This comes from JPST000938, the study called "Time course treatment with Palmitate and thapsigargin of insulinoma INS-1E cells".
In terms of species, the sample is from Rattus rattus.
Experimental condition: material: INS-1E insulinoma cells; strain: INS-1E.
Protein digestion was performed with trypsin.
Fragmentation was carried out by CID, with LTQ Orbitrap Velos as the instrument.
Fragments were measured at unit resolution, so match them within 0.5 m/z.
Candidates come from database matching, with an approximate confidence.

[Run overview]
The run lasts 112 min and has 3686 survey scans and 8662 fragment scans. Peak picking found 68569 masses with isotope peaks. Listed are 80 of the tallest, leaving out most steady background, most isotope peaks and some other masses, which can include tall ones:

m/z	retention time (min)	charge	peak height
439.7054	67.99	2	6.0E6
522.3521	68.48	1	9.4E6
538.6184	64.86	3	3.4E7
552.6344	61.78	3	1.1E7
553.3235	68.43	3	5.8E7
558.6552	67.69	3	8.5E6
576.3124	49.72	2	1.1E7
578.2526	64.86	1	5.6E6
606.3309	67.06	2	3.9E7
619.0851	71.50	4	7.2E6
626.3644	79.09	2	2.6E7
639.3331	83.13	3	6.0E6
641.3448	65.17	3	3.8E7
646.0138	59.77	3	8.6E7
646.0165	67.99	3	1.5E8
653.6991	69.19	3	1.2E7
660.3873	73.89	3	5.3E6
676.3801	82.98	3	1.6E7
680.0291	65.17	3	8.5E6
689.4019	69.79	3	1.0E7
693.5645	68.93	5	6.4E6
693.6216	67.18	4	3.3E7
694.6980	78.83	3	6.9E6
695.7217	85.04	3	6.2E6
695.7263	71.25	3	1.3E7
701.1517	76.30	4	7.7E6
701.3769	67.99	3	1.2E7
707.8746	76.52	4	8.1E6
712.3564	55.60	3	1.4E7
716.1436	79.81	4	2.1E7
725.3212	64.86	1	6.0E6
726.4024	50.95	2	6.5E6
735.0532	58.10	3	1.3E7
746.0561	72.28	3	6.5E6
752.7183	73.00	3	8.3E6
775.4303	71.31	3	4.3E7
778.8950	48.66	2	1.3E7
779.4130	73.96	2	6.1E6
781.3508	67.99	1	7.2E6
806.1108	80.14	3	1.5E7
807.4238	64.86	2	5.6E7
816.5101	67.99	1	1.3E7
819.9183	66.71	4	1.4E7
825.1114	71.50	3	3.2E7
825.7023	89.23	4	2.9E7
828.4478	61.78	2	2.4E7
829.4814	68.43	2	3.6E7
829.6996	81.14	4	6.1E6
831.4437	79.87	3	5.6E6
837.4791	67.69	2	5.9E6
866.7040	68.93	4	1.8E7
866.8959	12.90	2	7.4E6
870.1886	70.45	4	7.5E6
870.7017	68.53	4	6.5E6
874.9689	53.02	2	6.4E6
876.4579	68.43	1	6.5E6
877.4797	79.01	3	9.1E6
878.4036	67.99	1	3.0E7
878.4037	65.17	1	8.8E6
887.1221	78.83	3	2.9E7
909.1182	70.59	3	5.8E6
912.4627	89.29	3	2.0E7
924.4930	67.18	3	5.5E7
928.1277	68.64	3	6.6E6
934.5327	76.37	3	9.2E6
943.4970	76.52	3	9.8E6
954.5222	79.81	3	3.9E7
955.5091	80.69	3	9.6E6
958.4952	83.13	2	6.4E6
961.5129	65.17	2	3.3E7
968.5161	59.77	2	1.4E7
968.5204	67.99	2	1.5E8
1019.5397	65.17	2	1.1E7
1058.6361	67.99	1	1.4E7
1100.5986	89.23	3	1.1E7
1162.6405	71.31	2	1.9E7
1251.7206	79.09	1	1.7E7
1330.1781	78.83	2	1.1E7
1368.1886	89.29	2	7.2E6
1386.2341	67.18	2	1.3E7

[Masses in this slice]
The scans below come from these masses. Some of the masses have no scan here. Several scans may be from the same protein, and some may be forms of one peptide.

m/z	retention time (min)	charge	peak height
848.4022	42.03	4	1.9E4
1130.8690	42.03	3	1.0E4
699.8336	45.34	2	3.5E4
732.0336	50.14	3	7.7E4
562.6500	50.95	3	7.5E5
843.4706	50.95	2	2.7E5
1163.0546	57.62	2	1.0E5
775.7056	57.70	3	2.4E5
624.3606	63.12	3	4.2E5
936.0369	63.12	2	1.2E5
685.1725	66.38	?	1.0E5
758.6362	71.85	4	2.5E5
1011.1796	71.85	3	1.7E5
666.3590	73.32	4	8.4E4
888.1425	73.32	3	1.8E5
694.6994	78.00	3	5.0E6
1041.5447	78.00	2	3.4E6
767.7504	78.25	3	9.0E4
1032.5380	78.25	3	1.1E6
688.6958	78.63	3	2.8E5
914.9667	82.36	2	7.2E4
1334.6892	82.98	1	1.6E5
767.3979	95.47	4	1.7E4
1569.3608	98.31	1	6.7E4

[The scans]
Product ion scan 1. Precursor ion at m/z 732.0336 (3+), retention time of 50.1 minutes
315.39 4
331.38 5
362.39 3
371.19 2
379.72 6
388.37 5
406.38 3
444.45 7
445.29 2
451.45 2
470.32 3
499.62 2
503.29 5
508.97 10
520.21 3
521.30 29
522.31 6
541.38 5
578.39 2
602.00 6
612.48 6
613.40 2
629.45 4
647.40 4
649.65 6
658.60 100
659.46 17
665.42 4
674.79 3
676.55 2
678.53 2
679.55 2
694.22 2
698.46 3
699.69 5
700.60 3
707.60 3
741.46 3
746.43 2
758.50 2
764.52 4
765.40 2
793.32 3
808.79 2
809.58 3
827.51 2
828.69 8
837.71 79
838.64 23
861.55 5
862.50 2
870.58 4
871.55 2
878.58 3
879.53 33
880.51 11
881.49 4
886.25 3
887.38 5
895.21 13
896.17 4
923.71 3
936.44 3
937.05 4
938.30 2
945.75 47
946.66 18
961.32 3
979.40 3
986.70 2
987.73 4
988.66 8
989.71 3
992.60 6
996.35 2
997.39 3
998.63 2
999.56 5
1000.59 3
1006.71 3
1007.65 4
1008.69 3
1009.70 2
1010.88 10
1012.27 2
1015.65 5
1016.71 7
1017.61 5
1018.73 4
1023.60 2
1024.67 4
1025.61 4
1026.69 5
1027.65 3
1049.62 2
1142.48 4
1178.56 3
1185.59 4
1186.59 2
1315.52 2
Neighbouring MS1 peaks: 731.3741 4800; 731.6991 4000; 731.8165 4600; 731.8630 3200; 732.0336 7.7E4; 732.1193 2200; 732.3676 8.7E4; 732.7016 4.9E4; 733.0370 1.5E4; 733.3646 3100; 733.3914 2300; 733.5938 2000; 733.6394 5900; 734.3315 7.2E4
Putative peptide: [iTRAQ8plex]-TN[Deamidated]GSVDLGEEEEAARGVR, 0.99
Peak assignments:
331.38  y3
629.45  y6
758.50  y7
1016.71  y9
508.97  y9(2+)
658.60  y12(2+)
837.71  y16(2+)
895.21  y17(2+)
406.38  b1
521.30  b2
578.39  b3
665.42  b4
764.52  b5
879.53  b6
992.60  b7
1049.62  b8
1178.56  b9
1010.88  b17(2+)
522.31  b2 iso1
880.51  b6 iso1
1017.61  y9 iso1

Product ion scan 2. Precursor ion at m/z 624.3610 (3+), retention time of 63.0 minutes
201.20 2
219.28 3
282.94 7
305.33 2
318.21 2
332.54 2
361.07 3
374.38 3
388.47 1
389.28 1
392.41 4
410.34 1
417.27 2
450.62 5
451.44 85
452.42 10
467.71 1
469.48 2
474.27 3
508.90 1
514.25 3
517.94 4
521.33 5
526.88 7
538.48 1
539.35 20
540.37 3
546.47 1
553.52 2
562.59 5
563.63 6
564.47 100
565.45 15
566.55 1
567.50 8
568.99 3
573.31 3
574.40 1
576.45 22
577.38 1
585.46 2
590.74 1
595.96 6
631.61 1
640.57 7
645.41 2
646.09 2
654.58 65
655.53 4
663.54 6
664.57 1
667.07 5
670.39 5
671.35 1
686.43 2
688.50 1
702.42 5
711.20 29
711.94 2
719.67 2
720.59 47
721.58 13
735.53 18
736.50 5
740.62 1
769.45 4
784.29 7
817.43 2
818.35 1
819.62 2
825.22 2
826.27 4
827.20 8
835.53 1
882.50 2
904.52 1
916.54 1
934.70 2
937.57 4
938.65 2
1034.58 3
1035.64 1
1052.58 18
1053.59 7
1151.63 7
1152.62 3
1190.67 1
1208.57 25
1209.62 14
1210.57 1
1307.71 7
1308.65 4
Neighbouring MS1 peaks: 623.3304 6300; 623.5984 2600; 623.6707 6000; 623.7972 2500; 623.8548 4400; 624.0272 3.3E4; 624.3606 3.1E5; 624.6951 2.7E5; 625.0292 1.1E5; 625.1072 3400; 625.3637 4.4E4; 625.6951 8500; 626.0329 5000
Putative peptide: [iTRAQ8plex]-SFPVN[Deamidated]SDVGVLK[iTRAQ8plex], 0.95
Peak assignments:
451.44  y1
564.47  y2
282.94  y2(2+)
663.54  y3
720.59  y4
568.99  y8(2+)
667.07  y10(2+)
392.41  b1
539.35  b2
735.53  b4
937.57  b6
1052.58  b7
526.88  b7(2+)
1151.63  b8
576.45  b8(2+)
1208.57  b9
1307.71  b10
654.58  b10(2+)
711.20  b11(2+)
521.33  b2-H2O
1034.58  b7-H2O
517.94  b7-H2O(2+)
567.50  b8-H2O(2+)
595.96  b9-H2O(2+)
452.42  y1 iso1
540.37  b2 iso1
565.45  y2 iso1
664.57  y3 iso1
721.58  y4 iso1
736.50  b4 iso1
938.65  b6 iso1
1035.64  b7-H2O iso1
1053.59  b7 iso1
1152.62  b8 iso1
1209.62  b9 iso1
1308.65  b10 iso1

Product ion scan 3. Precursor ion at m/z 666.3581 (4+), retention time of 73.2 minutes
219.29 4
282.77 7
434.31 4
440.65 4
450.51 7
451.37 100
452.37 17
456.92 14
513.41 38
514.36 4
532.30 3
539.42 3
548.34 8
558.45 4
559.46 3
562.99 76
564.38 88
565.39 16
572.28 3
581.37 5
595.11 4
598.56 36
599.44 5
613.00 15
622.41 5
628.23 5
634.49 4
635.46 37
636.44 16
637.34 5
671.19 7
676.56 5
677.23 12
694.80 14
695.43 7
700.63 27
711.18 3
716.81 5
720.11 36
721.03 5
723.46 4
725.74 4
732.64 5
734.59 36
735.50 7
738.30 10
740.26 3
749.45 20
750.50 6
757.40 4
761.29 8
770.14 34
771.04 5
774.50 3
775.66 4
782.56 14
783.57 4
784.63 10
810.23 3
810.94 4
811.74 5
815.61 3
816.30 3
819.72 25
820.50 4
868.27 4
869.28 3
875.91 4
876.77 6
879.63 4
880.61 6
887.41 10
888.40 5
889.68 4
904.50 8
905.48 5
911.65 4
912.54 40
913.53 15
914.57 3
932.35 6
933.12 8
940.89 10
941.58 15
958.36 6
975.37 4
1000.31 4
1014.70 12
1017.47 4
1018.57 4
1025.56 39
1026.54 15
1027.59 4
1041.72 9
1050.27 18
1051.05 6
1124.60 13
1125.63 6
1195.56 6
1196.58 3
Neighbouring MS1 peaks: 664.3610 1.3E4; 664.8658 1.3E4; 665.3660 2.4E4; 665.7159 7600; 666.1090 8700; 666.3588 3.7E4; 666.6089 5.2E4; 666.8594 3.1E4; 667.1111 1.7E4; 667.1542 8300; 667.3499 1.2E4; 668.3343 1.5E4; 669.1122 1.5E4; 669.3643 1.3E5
Putative peptide: [iTRAQ8plex]-ESDIYIVANEEGQQFALK[iTRAQ8plex], 0.99
Peak assignments:
451.37  y1
564.38  y2
635.46  y3
782.56  y4
613.00  y8(2+)
677.23  y9(2+)
734.59  y10(2+)
770.14  y11(2+)
819.72  y12(2+)
749.45  b4
912.54  b5
456.92  b5(2+)
1025.56  b6
513.41  b6(2+)
1124.60  b7
562.99  b7(2+)
598.56  b8(2+)
720.11  b10(2+)
784.63  b11(2+)
940.89  b14(2+)
1050.27  b16(2+)
452.37  y1 iso1
565.39  y2 iso1
750.50  b4 iso1
783.57  y4 iso1
913.53  b5 iso1
1026.54  b6 iso1
1125.63  b7 iso1

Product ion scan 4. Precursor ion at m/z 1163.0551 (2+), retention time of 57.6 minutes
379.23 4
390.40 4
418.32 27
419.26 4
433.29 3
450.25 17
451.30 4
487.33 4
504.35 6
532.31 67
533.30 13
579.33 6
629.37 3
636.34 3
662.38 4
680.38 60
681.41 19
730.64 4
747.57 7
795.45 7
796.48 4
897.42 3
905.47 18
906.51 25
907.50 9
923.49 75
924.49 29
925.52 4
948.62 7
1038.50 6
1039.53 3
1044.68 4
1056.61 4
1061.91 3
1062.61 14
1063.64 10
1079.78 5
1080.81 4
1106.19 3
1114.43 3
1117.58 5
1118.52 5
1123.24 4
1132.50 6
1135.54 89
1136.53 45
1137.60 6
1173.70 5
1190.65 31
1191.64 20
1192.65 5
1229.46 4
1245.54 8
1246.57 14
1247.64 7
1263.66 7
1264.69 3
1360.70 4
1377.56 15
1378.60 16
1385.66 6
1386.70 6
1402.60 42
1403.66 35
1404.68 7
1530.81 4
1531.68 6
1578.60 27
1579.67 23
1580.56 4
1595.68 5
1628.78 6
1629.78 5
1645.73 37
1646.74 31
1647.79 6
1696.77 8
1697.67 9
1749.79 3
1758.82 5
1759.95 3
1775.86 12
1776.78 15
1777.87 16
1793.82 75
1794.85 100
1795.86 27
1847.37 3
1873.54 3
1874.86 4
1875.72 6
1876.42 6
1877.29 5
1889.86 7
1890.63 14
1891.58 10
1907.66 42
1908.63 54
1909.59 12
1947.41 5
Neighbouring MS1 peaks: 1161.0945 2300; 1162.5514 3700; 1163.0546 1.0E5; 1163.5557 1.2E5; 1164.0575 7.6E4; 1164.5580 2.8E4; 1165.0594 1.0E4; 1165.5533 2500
Putative peptide: [iTRAQ8plex]-LNPTW[Dioxidation]NQPDQDTEAGFR, 0.90
Peak assignments:
379.23  y3
450.25  y4
579.33  y5
680.38  y6
795.45  y7
923.49  y8
1038.50  y9
1135.54  y10
1263.66  y11
1377.56  y12
1595.68  y13
1696.77  y14
1793.82  y15
897.42  y15(2+)
1907.66  y16
418.32  b1
532.31  b2
629.37  b3
948.62  b5
1062.61  b6
1190.65  b7
1402.60  b9
1530.81  b10
1645.73  b11
433.29  y4-NH3
662.38  y6-H2O
905.47  y8-H2O
906.51  y8-NH3
1117.58  y10-H2O
1118.52  y10-NH3
1245.54  y11-H2O
1246.57  y11-NH3
1360.70  y12-NH3
1578.60  y13-NH3
1775.86  y15-H2O
1776.78  y15-NH3
1889.86  y16-H2O
1044.68  b6-H2O
1173.70  b7-NH3
1385.66  b9-NH3
1628.78  b11-NH3
390.40  a1
504.35  a2
419.26  b1 iso1
451.30  y4 iso1
533.30  b2 iso1
681.41  y6 iso1
796.48  y7 iso1
907.50  y8-NH3 iso1
924.49  y8 iso1
1039.53  y9 iso1
1063.64  b6 iso1
1136.53  y10 iso1
1191.64  b7 iso1
1247.64  y11-NH3 iso1
1264.69  y11 iso1
1378.60  y12 iso1
1403.66  b9 iso1
1579.67  y13-NH3 iso1
1629.78  b11-NH3 iso1
1646.74  b11 iso1
1697.67  y14 iso1
1777.87  y15-NH3 iso1
1794.85  y15 iso1
1908.63  y16 iso1

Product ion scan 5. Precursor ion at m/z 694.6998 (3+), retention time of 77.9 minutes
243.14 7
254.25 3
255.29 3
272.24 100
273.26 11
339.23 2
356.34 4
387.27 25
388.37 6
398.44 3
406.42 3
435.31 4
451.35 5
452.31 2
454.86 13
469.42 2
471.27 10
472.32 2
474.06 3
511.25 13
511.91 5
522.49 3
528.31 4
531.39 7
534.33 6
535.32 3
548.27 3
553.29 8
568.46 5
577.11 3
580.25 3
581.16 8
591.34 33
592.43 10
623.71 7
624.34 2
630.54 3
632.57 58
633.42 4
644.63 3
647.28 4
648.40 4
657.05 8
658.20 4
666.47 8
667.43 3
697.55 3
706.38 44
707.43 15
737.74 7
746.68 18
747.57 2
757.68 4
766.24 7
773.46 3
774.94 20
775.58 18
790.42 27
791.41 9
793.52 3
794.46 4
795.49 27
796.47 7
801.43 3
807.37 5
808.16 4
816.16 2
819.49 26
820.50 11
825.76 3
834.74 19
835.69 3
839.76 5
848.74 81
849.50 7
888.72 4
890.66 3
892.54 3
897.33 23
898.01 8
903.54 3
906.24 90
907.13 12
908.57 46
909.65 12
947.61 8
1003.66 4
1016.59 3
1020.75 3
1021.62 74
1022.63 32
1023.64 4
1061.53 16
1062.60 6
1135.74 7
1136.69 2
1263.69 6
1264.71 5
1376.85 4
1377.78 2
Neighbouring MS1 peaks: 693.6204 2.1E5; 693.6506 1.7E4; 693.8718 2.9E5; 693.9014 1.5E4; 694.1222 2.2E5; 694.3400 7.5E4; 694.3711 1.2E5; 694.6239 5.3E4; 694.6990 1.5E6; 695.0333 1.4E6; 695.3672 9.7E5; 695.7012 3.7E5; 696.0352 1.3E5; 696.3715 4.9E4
Putative peptide: [iTRAQ8plex]-TM[Oxidation]LELINQLDGFDPR, 0.99
Peak assignments:
272.24  y2
387.27  y3
534.33  y4
591.34  y5
706.38  y6
819.49  y7
947.61  y8
1061.53  y9
531.39  y9(2+)
406.42  b1
553.29  b2
666.47  b3
795.49  b4
908.57  b5
454.86  b5(2+)
1021.62  b6
1135.74  b7
1263.69  b8
632.57  b8(2+)
1376.85  b9
746.68  b10(2+)
774.94  b11(2+)
848.74  b12(2+)
906.24  b13(2+)
254.25  y2-H2O
648.40  b3-H2O
1003.66  b6-H2O
388.37  y3 iso1
592.43  y5 iso1
667.43  b3 iso1
707.43  y6 iso1
796.47  b4 iso1
820.50  y7 iso1
909.65  b5 iso1
1022.63  b6 iso1
1062.60  y9 iso1
1136.69  b7 iso1
1264.71  b8 iso1
1377.78  b9 iso1

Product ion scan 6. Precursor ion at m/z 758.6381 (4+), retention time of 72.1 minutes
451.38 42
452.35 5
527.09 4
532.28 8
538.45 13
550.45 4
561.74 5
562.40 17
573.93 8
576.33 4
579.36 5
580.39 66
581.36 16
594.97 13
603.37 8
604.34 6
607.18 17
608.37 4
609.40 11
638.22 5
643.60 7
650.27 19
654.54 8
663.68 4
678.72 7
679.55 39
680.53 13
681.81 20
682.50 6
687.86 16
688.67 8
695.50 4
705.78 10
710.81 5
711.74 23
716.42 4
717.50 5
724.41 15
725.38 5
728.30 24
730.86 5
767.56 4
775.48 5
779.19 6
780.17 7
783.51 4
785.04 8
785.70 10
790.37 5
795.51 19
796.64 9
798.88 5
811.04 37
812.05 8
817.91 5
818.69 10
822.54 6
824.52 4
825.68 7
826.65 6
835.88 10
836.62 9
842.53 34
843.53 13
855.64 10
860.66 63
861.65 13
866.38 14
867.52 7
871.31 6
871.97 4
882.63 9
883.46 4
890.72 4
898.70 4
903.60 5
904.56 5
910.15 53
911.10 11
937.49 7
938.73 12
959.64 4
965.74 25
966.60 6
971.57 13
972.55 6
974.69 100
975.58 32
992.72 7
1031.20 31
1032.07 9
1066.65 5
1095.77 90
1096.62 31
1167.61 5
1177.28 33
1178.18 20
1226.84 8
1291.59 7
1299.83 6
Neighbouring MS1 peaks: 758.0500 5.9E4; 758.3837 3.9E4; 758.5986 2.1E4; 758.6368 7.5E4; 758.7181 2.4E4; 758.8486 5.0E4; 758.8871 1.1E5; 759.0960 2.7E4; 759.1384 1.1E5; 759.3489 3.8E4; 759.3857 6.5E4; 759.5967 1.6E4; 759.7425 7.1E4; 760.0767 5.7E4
Putative peptide: [iTRAQ8plex]-HM[Oxidation]ELEDISSEEVVELEYVEK[iTRAQ8plex], 0.99
Peak assignments:
451.38  y1
580.39  y2
679.55  y3
842.53  y4
971.57  y5
835.88  y11(2+)
538.45  b6(2+)
594.97  b7(2+)
681.81  b9(2+)
811.04  b11(2+)
860.66  b12(2+)
910.15  b13(2+)
974.69  b14(2+)
1031.20  b15(2+)
1095.77  b16(2+)
1177.28  b17(2+)
562.40  y2-H2O
824.52  y4-H2O
1066.65  y6-H2O
965.74  b14-H2O(2+)
452.35  y1 iso1
581.36  y2 iso1
680.53  y3 iso1
843.53  y4 iso1
972.55  y5 iso1

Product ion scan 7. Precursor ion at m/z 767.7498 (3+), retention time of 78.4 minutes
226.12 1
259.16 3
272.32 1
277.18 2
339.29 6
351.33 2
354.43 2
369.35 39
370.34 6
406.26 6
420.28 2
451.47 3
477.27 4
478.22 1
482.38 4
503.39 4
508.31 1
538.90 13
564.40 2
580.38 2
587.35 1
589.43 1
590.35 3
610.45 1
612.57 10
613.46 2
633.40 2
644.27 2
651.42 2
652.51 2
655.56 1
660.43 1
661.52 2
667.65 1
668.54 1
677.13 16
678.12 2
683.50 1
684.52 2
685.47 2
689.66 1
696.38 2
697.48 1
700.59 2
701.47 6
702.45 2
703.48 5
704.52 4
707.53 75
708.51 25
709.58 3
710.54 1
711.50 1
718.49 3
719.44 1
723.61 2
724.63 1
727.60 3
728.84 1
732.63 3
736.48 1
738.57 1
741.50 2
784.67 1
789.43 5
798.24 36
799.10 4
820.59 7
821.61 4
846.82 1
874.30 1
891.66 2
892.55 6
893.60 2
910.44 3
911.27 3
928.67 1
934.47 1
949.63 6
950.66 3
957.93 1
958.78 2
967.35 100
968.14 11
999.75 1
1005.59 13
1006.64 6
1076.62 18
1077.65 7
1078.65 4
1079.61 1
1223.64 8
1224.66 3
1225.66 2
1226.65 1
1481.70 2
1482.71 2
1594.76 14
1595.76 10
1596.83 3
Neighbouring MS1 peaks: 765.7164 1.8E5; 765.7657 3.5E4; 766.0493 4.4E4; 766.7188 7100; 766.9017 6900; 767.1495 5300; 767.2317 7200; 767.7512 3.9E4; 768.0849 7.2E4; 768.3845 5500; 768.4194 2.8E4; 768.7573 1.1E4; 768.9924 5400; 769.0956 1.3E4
Putative peptide: [iTRAQ8plex]-DGSSIQIAFEEIPQLPPR, 0.99
Peak assignments:
369.35  y3
482.38  y4
707.53  y6
820.59  y7
949.63  y8
477.27  b2
892.55  b6
1005.59  b7
1076.62  b8
538.90  b8(2+)
1223.64  b9
612.57  b9(2+)
677.13  b10(2+)
1481.70  b11
1594.76  b12
798.24  b12(2+)
967.35  b15(2+)
351.33  y3-H2O
732.63  b11-H2O(2+)
370.34  y3 iso1
478.22  b2 iso1
708.51  y6 iso1
821.61  y7 iso1
893.60  b6 iso1
950.66  y8 iso1
1077.65  b8 iso1
1224.66  b9 iso1
1482.71  b11 iso1
1595.76  b12 iso1

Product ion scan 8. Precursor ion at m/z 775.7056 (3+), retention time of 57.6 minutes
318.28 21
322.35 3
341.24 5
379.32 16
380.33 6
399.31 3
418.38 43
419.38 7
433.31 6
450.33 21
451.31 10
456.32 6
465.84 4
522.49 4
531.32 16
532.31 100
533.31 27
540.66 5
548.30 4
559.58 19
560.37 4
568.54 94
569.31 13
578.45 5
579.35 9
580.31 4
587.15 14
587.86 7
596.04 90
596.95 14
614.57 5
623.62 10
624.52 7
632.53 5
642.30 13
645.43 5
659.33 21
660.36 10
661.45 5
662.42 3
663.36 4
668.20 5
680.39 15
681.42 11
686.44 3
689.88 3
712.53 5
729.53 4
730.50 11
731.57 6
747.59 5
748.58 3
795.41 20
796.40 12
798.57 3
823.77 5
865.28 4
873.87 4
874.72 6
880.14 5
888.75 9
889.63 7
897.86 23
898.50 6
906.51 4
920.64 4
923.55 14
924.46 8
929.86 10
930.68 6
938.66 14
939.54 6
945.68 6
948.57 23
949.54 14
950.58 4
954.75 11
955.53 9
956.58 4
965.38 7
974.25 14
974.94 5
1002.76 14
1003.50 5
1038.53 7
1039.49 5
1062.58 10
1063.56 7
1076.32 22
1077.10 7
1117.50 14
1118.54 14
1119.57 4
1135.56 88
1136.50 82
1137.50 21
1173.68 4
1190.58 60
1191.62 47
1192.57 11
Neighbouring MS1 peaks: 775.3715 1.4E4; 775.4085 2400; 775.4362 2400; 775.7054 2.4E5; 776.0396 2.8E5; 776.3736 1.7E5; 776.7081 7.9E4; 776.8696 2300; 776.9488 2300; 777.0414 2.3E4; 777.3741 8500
Same neutral mass as scan 4, in a different charge state and at about the same time. The peaks in common include that scan's y4, y5, y6, y7, y8, y9, y10 and y15(2+).
Putative peptide: [iTRAQ8plex]-LNPTW[Dioxidation]NQPDQDTEAGFR, 0.90
Peak assignments:
322.35  y2
379.32  y3
450.33  y4
579.35  y5
680.39  y6
795.41  y7
923.55  y8
1038.53  y9
1135.56  y10
568.54  y10(2+)
632.53  y11(2+)
798.57  y13(2+)
897.86  y15(2+)
954.75  y16(2+)
418.38  b1
532.31  b2
730.50  b4
948.57  b5
1062.58  b6
1190.58  b7
596.04  b7(2+)
938.66  b13(2+)
974.25  b14(2+)
1002.76  b15(2+)
1076.32  b16(2+)
433.31  y4-NH3
663.36  y6-NH3
1117.50  y10-H2O
712.53  b4-H2O
1173.68  b7-NH3
380.33  y3 iso1
419.38  b1 iso1
533.31  b2 iso1
580.31  y5 iso1
731.57  b4 iso1
796.40  y7 iso1
924.46  y8 iso1
949.54  b5 iso1
1039.49  y9 iso1
1063.56  b6 iso1
1191.62  b7 iso1

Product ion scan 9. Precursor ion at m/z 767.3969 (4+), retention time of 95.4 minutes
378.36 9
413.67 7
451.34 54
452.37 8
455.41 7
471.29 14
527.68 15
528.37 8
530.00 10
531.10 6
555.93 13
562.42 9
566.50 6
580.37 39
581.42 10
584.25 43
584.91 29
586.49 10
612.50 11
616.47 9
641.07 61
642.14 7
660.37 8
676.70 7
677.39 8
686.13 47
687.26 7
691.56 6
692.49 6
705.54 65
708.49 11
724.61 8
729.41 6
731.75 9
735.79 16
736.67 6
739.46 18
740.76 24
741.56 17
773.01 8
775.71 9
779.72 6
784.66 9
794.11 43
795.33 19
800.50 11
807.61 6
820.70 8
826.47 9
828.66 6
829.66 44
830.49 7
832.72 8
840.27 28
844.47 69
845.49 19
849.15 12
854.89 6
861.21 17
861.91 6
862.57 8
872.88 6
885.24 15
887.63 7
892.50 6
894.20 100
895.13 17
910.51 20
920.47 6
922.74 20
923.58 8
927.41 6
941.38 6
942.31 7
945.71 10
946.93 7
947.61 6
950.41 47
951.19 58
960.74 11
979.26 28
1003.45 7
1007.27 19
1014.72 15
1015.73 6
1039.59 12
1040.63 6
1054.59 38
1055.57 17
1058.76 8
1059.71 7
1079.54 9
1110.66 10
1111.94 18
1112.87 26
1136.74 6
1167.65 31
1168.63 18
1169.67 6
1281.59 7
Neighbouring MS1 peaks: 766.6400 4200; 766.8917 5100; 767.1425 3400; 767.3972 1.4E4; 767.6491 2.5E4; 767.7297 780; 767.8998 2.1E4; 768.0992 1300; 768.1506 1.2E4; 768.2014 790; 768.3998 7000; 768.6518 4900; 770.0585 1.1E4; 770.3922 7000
Putative peptide: [iTRAQ8plex]-DSK[iTRAQ8plex]DLLSLDTFSNDSIPLFEDS, 0.50 / another sequence or form, 0.50
Peak assignments:
1054.59  b4
1167.65  b5
584.25  b5(2+)
641.07  b6(2+)
849.15  b10(2+)
922.74  b11(2+)
1055.57  b4 iso1
1168.63  b5 iso1

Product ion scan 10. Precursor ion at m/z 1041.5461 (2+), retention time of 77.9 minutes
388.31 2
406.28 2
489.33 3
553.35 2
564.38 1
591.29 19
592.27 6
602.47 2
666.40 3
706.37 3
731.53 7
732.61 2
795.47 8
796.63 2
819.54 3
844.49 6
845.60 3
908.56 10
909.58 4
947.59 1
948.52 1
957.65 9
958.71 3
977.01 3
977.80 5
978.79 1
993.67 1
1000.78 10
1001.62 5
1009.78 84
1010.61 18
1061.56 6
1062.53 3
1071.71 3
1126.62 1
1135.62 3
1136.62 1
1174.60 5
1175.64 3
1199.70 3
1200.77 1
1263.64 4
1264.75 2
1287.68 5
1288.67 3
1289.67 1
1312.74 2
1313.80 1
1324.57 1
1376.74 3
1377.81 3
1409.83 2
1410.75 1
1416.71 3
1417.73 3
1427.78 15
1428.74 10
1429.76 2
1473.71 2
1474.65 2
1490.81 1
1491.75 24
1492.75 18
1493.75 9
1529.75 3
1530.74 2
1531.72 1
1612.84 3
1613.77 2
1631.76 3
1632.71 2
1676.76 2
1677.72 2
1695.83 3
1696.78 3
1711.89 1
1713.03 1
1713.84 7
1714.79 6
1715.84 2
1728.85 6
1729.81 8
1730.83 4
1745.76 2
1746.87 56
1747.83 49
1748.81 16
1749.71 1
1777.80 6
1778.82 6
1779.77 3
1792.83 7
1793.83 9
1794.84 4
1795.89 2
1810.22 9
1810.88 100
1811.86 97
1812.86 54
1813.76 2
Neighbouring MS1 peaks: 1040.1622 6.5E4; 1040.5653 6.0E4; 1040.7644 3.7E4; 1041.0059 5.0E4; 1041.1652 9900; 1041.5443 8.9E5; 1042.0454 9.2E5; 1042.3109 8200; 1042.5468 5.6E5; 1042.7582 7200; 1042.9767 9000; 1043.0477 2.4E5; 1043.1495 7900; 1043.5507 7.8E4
Same neutral mass as scan 5, at another charge and at about the same time. Recurring here: scan 5's b5, b7, b8, b9, y5, y6, y7 and y9.
Putative peptide: [iTRAQ8plex]-TM[Oxidation]LELINQLDGFDPR, 0.99
Peak assignments:
591.29  y5
706.37  y6
819.54  y7
1061.56  y9
1174.60  y10
1287.68  y11
1416.71  y12
1529.75  y13
1676.76  y14
406.28  b1
553.35  b2
666.40  b3
795.47  b4
908.56  b5
1135.62  b7
1263.64  b8
1376.74  b9
1491.75  b10
1695.83  b12
1810.88  b13
1792.83  b13-H2O
1793.83  b13-NH3
592.27  y5 iso1
796.63  b4 iso1
909.58  b5 iso1
1062.53  y9 iso1
1136.62  b7 iso1
1175.64  y10 iso1
1264.75  b8 iso1
1288.67  y11 iso1
1377.81  b9 iso1
1417.73  y12 iso1
1492.75  b10 iso1
1677.72  y14 iso1
1696.78  b12 iso1
1794.84  b13-NH3 iso1
1811.86  b13 iso1

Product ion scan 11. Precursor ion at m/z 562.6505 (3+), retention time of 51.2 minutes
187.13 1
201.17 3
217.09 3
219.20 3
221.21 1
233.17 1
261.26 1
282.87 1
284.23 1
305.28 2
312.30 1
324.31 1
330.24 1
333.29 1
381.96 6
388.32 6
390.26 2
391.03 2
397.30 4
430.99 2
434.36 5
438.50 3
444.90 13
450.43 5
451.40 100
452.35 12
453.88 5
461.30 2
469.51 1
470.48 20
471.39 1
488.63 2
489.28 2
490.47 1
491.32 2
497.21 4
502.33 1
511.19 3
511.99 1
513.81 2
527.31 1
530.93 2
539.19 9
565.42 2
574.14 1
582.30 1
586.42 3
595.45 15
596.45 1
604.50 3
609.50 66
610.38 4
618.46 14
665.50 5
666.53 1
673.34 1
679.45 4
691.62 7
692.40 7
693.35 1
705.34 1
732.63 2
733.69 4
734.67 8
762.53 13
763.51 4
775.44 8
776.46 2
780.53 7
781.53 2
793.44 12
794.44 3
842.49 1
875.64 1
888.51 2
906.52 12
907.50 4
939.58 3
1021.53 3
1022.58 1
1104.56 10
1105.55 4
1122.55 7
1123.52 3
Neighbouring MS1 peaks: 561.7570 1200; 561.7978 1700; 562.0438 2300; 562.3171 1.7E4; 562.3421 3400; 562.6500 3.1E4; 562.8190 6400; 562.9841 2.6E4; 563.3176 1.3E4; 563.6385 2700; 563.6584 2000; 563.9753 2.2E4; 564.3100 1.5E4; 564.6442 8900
Putative peptide: [iTRAQ8plex]-EEETLDTIK[iTRAQ8plex], 0.99
Peak assignments:
451.40  y1
665.50  y3
780.53  y4
793.44  b4
397.30  b4(2+)
906.52  b5
453.88  b5(2+)
1021.53  b6
1122.55  b7
762.53  y4-H2O
775.44  b4-H2O
388.32  b4-H2O(2+)
888.51  b5-H2O
444.90  b5-H2O(2+)
1104.56  b7-H2O
609.50  b8-H2O(2+)
452.35  y1 iso1
666.53  y3 iso1
776.46  b4-H2O iso1
781.53  y4 iso1
794.44  b4 iso1
907.50  b5 iso1
1022.58  b6 iso1
1105.55  b7-H2O iso1
1123.52  b7 iso1

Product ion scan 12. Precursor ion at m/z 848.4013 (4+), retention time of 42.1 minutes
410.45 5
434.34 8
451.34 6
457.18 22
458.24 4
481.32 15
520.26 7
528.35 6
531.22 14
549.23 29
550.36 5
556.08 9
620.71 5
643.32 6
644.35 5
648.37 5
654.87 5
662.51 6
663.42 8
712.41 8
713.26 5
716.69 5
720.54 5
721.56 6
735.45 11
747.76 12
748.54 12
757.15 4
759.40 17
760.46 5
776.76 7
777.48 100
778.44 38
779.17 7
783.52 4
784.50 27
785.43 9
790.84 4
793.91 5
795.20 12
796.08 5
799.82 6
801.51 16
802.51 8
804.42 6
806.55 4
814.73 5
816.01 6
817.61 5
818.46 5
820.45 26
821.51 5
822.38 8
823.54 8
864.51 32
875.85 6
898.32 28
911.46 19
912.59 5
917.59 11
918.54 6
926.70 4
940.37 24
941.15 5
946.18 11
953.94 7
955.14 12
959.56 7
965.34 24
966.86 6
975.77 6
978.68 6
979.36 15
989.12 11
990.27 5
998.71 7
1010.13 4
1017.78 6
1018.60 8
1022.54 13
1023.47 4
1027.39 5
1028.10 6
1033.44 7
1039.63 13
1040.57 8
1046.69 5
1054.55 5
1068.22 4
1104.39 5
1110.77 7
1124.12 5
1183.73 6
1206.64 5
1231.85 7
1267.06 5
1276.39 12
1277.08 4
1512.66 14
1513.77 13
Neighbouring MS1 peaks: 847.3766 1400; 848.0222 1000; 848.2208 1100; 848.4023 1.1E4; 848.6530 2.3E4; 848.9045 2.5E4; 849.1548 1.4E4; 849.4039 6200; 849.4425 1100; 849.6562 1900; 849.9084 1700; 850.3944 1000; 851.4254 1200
Putative peptide: [Acetyl]-AAAATAGSGTPREEEAPGGEAAASQAQAPTNAPGGAR, 0.90
Peak assignments:
457.18  y5
911.46  y10
1039.63  y11
864.51  y27(3+)
643.32  b8
801.51  b10
898.32  b11
1054.55  b12
1512.66  b16
1033.44  b23(2+)
1276.39  b28(2+)
822.38  y9-H2O
481.32  b6-H2O
989.12  b22-H2O(2+)
556.08  b7 or y12(2+)
1022.54  y11-NH3 or y33(3+)
458.24  y5 iso1
802.51  b10 iso1
912.59  y10 iso1
1040.57  y11 iso1
1513.77  b16 iso1

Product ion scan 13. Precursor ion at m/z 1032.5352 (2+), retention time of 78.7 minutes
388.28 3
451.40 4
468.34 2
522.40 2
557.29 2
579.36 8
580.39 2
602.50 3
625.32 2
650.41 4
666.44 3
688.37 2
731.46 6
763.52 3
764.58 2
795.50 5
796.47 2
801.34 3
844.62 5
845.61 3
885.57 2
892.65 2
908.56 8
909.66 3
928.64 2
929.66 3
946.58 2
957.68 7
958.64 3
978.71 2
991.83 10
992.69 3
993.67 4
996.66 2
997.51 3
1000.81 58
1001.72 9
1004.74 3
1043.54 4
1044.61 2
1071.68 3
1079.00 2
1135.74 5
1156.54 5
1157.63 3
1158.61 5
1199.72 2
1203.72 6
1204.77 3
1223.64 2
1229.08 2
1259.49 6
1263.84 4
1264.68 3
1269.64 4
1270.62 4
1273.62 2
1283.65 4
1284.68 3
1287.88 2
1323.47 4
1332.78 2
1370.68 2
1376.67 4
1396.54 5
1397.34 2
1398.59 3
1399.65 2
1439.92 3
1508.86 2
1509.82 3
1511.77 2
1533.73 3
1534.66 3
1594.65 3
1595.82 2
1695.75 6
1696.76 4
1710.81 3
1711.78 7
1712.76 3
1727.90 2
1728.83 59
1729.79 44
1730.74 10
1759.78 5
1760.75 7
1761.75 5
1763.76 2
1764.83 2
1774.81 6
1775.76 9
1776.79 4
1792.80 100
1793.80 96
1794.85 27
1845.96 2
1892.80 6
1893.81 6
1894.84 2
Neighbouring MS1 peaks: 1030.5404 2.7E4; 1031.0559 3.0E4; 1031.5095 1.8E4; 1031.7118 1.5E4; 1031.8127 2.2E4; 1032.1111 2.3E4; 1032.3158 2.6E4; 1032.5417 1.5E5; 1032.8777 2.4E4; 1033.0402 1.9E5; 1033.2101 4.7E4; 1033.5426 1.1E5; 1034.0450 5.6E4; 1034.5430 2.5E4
Against scan 5, the neutral mass is about 18.02 Da lighter. Shared peaks include scan 5's b3, b4, b5, b7, b8 and b9. Moved by the same mass, divided by the ion's charge: scan 5's y6 to 688.37, y7 to 801.34, y9 to 1043.54, y9(2+) to 522.40.
Putative peptide: [iTRAQ8plex]-TM[Oxidation]LELINQLDGFD[Dehydrated]PR, 0.75 / [iTRAQ8plex]-TM[Oxidation]LELINQLD[Dehydrated]GFDPR, 0.10
Peak assignments, assuming the first:
688.37  y6
801.34  y7
1043.54  y9
522.40  y9(2+)
1156.54  y10
1269.64  y11
666.44  b3
795.50  b4
908.56  b5
1135.74  b7
1263.84  b8
1376.67  b9
1792.80  b13
1774.81  b13-H2O
1775.76  b13-NH3
993.67  a6
796.47  b4 iso1
909.66  b5 iso1
1044.61  y9 iso1
1157.63  y10 iso1
1264.68  b8 iso1
1270.62  y11 iso1
1776.79  b13-NH3 iso1
1793.80  b13 iso1

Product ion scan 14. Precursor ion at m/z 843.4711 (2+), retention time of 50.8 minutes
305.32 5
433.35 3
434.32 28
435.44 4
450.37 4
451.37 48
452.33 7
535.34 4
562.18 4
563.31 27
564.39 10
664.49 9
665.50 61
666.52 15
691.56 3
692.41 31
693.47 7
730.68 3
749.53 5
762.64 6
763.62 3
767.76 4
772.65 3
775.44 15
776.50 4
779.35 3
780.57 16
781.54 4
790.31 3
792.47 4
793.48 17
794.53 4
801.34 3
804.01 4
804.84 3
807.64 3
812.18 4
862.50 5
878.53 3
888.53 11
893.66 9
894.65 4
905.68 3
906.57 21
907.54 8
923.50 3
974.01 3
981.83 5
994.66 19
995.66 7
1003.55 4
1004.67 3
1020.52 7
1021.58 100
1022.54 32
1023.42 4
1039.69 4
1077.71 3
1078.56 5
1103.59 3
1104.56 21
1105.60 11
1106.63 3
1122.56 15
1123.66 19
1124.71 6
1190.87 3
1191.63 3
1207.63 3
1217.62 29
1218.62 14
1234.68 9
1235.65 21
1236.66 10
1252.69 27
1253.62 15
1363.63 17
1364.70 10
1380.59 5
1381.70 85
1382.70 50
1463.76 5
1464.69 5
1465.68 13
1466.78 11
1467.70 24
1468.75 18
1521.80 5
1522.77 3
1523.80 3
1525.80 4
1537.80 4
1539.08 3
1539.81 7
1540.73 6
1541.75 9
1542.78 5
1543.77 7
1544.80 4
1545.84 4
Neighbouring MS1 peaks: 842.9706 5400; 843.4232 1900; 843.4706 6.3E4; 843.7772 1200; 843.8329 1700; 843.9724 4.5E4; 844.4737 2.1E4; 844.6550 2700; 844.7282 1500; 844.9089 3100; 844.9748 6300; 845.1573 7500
The same neutral mass as scan 11, in a different charge state and at about the same time. The peaks in common include that scan's b4, b5, b6, b7, y1, y3 and y4.
Putative peptide: [iTRAQ8plex]-EEETLDTIK[iTRAQ8plex], 0.99
Peak assignments:
451.37  y1
665.50  y3
780.57  y4
893.66  y5
994.66  y6
1123.66  y7
1252.69  y8
434.32  b1
563.31  b2
692.41  b3
793.48  b4
906.57  b5
1021.58  b6
1122.56  b7
1235.65  b8
433.35  y1-H2O
1234.68  y8-H2O
775.44  b4-H2O
888.53  b5-H2O
1003.55  b6-H2O
1104.56  b7-H2O
1217.62  b8-H2O
535.34  a2
664.49  a3
878.53  a5
435.44  b1 iso1
452.33  y1 iso1
666.52  y3 iso1
693.47  b3 iso1
776.50  b4-H2O iso1
781.54  y4 iso1
794.53  b4 iso1
894.65  y5 iso1
907.54  b5 iso1
995.66  y6 iso1
1004.67  b6-H2O iso1
1022.54  b6 iso1
1105.60  b7-H2O iso1
1124.71  y7 iso1
1218.62  b8-H2O iso1
1236.66  b8 iso1
1253.62  y8 iso1

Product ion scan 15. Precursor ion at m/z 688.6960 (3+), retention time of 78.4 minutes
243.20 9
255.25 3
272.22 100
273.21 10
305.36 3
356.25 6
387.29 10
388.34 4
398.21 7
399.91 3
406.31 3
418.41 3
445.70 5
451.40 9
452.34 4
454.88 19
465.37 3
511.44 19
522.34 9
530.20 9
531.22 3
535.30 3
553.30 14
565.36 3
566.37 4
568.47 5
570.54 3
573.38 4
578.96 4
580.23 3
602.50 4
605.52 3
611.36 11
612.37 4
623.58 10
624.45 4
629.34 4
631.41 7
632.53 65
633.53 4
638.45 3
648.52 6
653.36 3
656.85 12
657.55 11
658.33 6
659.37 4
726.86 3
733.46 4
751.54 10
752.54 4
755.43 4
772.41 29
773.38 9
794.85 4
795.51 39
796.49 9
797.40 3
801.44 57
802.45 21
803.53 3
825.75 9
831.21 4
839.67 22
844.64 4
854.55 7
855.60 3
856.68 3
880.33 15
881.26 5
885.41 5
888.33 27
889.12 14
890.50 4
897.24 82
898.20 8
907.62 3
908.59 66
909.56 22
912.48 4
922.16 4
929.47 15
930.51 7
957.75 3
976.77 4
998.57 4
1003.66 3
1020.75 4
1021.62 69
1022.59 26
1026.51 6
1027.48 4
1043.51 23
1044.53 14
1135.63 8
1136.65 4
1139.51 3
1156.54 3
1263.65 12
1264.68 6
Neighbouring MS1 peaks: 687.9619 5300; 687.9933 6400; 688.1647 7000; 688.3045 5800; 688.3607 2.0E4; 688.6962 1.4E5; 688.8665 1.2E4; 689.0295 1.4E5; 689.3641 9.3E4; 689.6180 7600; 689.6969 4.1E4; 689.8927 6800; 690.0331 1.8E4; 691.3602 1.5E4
Relative to scan 5, the neutral mass is about 18.01 Da lighter. The peaks in common include that scan's b5, b5(2+), b6, b7, b8, b8(2+), y2 and y3. Shifted by that mass, divided by the ion's charge: that scan's b12(2+) to 839.67, b13(2+) to 897.24, y7 to 801.44, y8 to 929.47, y9 to 1043.51.
Putative peptide: [iTRAQ8plex]-TM[Oxidation]LELINQLD[Dehydrated]GFDPR, 0.80 / another sequence or form, 0.20
Peak assignments:
272.22  y2
387.29  y3
801.44  y7
929.47  y8
465.37  y8(2+)
1043.51  y9
522.34  y9(2+)
1156.54  y10
578.96  y10(2+)
406.31  b1
553.30  b2
795.51  b4
908.59  b5
454.88  b5(2+)
1021.62  b6
511.44  b6(2+)
1135.63  b7
1263.65  b8
632.53  b8(2+)
839.67  b12(2+)
897.24  b13(2+)
535.30  b2-H2O
890.50  b5-H2O
623.58  b8-H2O(2+)
638.45  a3
796.49  b4 iso1
802.45  y7 iso1
909.56  b5 iso1
930.51  y8 iso1
1022.59  b6 iso1
1044.53  y9 iso1
1136.65  b7 iso1
1264.68  b8 iso1

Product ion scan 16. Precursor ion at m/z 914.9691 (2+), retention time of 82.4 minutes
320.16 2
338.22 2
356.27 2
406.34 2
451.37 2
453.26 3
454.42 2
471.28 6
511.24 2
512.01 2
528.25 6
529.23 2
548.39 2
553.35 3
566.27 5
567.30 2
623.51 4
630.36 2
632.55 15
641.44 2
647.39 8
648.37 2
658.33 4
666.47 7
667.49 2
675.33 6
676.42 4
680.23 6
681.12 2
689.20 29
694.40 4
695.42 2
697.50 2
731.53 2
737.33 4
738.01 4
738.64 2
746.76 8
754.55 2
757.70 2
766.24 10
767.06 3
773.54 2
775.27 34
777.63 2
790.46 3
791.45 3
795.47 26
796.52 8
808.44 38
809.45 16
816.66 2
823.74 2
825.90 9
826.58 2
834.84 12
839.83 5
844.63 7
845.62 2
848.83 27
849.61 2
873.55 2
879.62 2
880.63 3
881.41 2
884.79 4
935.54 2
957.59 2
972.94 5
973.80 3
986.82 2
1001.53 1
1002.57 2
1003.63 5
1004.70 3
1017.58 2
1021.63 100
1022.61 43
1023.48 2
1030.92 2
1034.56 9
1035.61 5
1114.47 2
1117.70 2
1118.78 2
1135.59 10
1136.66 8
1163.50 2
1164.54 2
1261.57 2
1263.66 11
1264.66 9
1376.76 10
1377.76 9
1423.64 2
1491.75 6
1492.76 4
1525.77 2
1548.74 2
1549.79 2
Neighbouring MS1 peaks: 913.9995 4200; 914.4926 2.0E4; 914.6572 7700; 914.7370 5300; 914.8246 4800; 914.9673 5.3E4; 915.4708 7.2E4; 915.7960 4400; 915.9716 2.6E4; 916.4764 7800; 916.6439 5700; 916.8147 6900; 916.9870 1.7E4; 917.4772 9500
Against scan 5, this peptide measures about 253.15 Da lighter. Recurring here: that scan's b2, b3, b4, b6, b7, b8 and b9. Moved by the same mass: scan 5's y6 to 453.26 (y4 here), y7 to 566.27 (y5 here), y8 to 694.40 (y6 here), y9 to 808.44 (y7 here).
Putative peptide: [iTRAQ8plex]-TM[Oxidation]LELINQLDGFD, 0.90 / [iTRAQ8plex]-TM[Oxidation]LELLNQLDGFD, 0.10
Peak assignments, assuming the first:
453.26  y4
566.27  y5
694.40  y6
808.44  y7
1034.56  y9
553.35  b2
666.47  b3
795.47  b4
1021.63  b6
1135.59  b7
1263.66  b8
1376.76  b9
1491.75  b10
1548.74  b11
790.46  y7-H2O
1003.63  b6-H2O
1118.78  b7-NH3
880.63  a5
567.30  y5 iso1
667.49  b3 iso1
695.42  y6 iso1
796.52  b4 iso1
809.45  y7 iso1
1004.70  b6-H2O iso1
1022.61  b6 iso1
1035.61  y9 iso1
1136.66  b7 iso1
1264.66  b8 iso1
1377.76  b9 iso1
1492.76  b10 iso1
1549.79  b11 iso1

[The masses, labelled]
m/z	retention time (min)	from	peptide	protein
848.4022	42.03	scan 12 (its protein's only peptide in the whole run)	[Acetyl]-AAAATAGSGTPREEEAPGGEAAASQAQAPTNAPGGAR	Pole4 (rests on one peptide)
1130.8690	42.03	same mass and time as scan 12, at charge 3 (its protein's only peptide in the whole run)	[Acetyl]-AAAATAGSGTPREEEAPGGEAAASQAQAPTNAPGGAR	Pole4 (rests on one peptide)
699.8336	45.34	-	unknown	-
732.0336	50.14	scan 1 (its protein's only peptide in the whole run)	[iTRAQ8plex]-TN[Deamidated]GSVDLGEEEEAARGVR	Mpp1 (rests on one peptide)
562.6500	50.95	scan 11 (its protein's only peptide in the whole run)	[iTRAQ8plex]-EEETLDTIK[iTRAQ8plex]	Ddx19b (rests on one peptide)
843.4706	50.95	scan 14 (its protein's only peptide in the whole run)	[iTRAQ8plex]-EEETLDTIK[iTRAQ8plex]	Ddx19b (rests on one peptide)
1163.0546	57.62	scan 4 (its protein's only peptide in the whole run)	[iTRAQ8plex]-LNPTW[Dioxidation]NQPDQDTEAGFR	Myg1 (rests on one peptide)
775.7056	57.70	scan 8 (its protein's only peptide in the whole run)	[iTRAQ8plex]-LNPTW[Dioxidation]NQPDQDTEAGFR	Myg1 (rests on one peptide)
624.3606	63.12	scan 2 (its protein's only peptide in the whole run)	[iTRAQ8plex]-SFPVN[Deamidated]SDVGVLK[iTRAQ8plex]	Arcn1 (rests on one peptide)
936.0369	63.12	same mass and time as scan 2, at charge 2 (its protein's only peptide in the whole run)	[iTRAQ8plex]-SFPVN[Deamidated]SDVGVLK[iTRAQ8plex]	Arcn1 (rests on one peptide)
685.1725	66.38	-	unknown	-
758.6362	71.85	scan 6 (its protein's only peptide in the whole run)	[iTRAQ8plex]-HM[Oxidation]ELEDISSEEVVELEYVEK[iTRAQ8plex]	Wdr12 (rests on one peptide)
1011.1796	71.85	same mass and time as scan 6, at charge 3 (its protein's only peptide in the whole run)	[iTRAQ8plex]-HM[Oxidation]ELEDISSEEVVELEYVEK[iTRAQ8plex]	Wdr12 (rests on one peptide)
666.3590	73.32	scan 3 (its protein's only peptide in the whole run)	[iTRAQ8plex]-ESDIYIVANEEGQQFALK[iTRAQ8plex]	Riok2 (rests on one peptide)
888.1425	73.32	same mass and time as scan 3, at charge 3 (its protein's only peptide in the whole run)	[iTRAQ8plex]-ESDIYIVANEEGQQFALK[iTRAQ8plex]	Riok2 (rests on one peptide)
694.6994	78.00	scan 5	[iTRAQ8plex]-TM[Oxidation]LELINQLDGFDPR	Psmc2
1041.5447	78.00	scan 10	[iTRAQ8plex]-TM[Oxidation]LELINQLDGFDPR	Psmc2
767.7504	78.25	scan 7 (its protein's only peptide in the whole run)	[iTRAQ8plex]-DGSSIQIAFEEIPQLPPR	C2cd2l (rests on one peptide)
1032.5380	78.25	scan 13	[iTRAQ8plex]-TM[Oxidation]LELINQLDGFD[Dehydrated]PR (site uncertain)	Psmc2
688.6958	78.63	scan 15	[iTRAQ8plex]-TM[Oxidation]LELINQLD[Dehydrated]GFDPR (uncertain)	Psmc2, if the peptide is right
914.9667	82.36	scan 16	[iTRAQ8plex]-TM[Oxidation]LELINQLDGFD	Psmc2 (or a close relative)
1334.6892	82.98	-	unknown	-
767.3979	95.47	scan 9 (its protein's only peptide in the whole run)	[iTRAQ8plex]-DSK[iTRAQ8plex]DLLSLDTFSNDSIPLFEDS (uncertain)	Dlg5, if the peptide is right (rests on one peptide)
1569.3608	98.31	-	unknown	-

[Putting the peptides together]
- Scans 5, 10, 13 and 16: 2 peptides of 26S proteasome regulatory subunit 7 (Psmc2, Q63347, Rattus norvegicus). These scans cover residues 298-312 of its 433 residues. 1 of the peptides could also come from a close relative. Scan 15 may belong here too.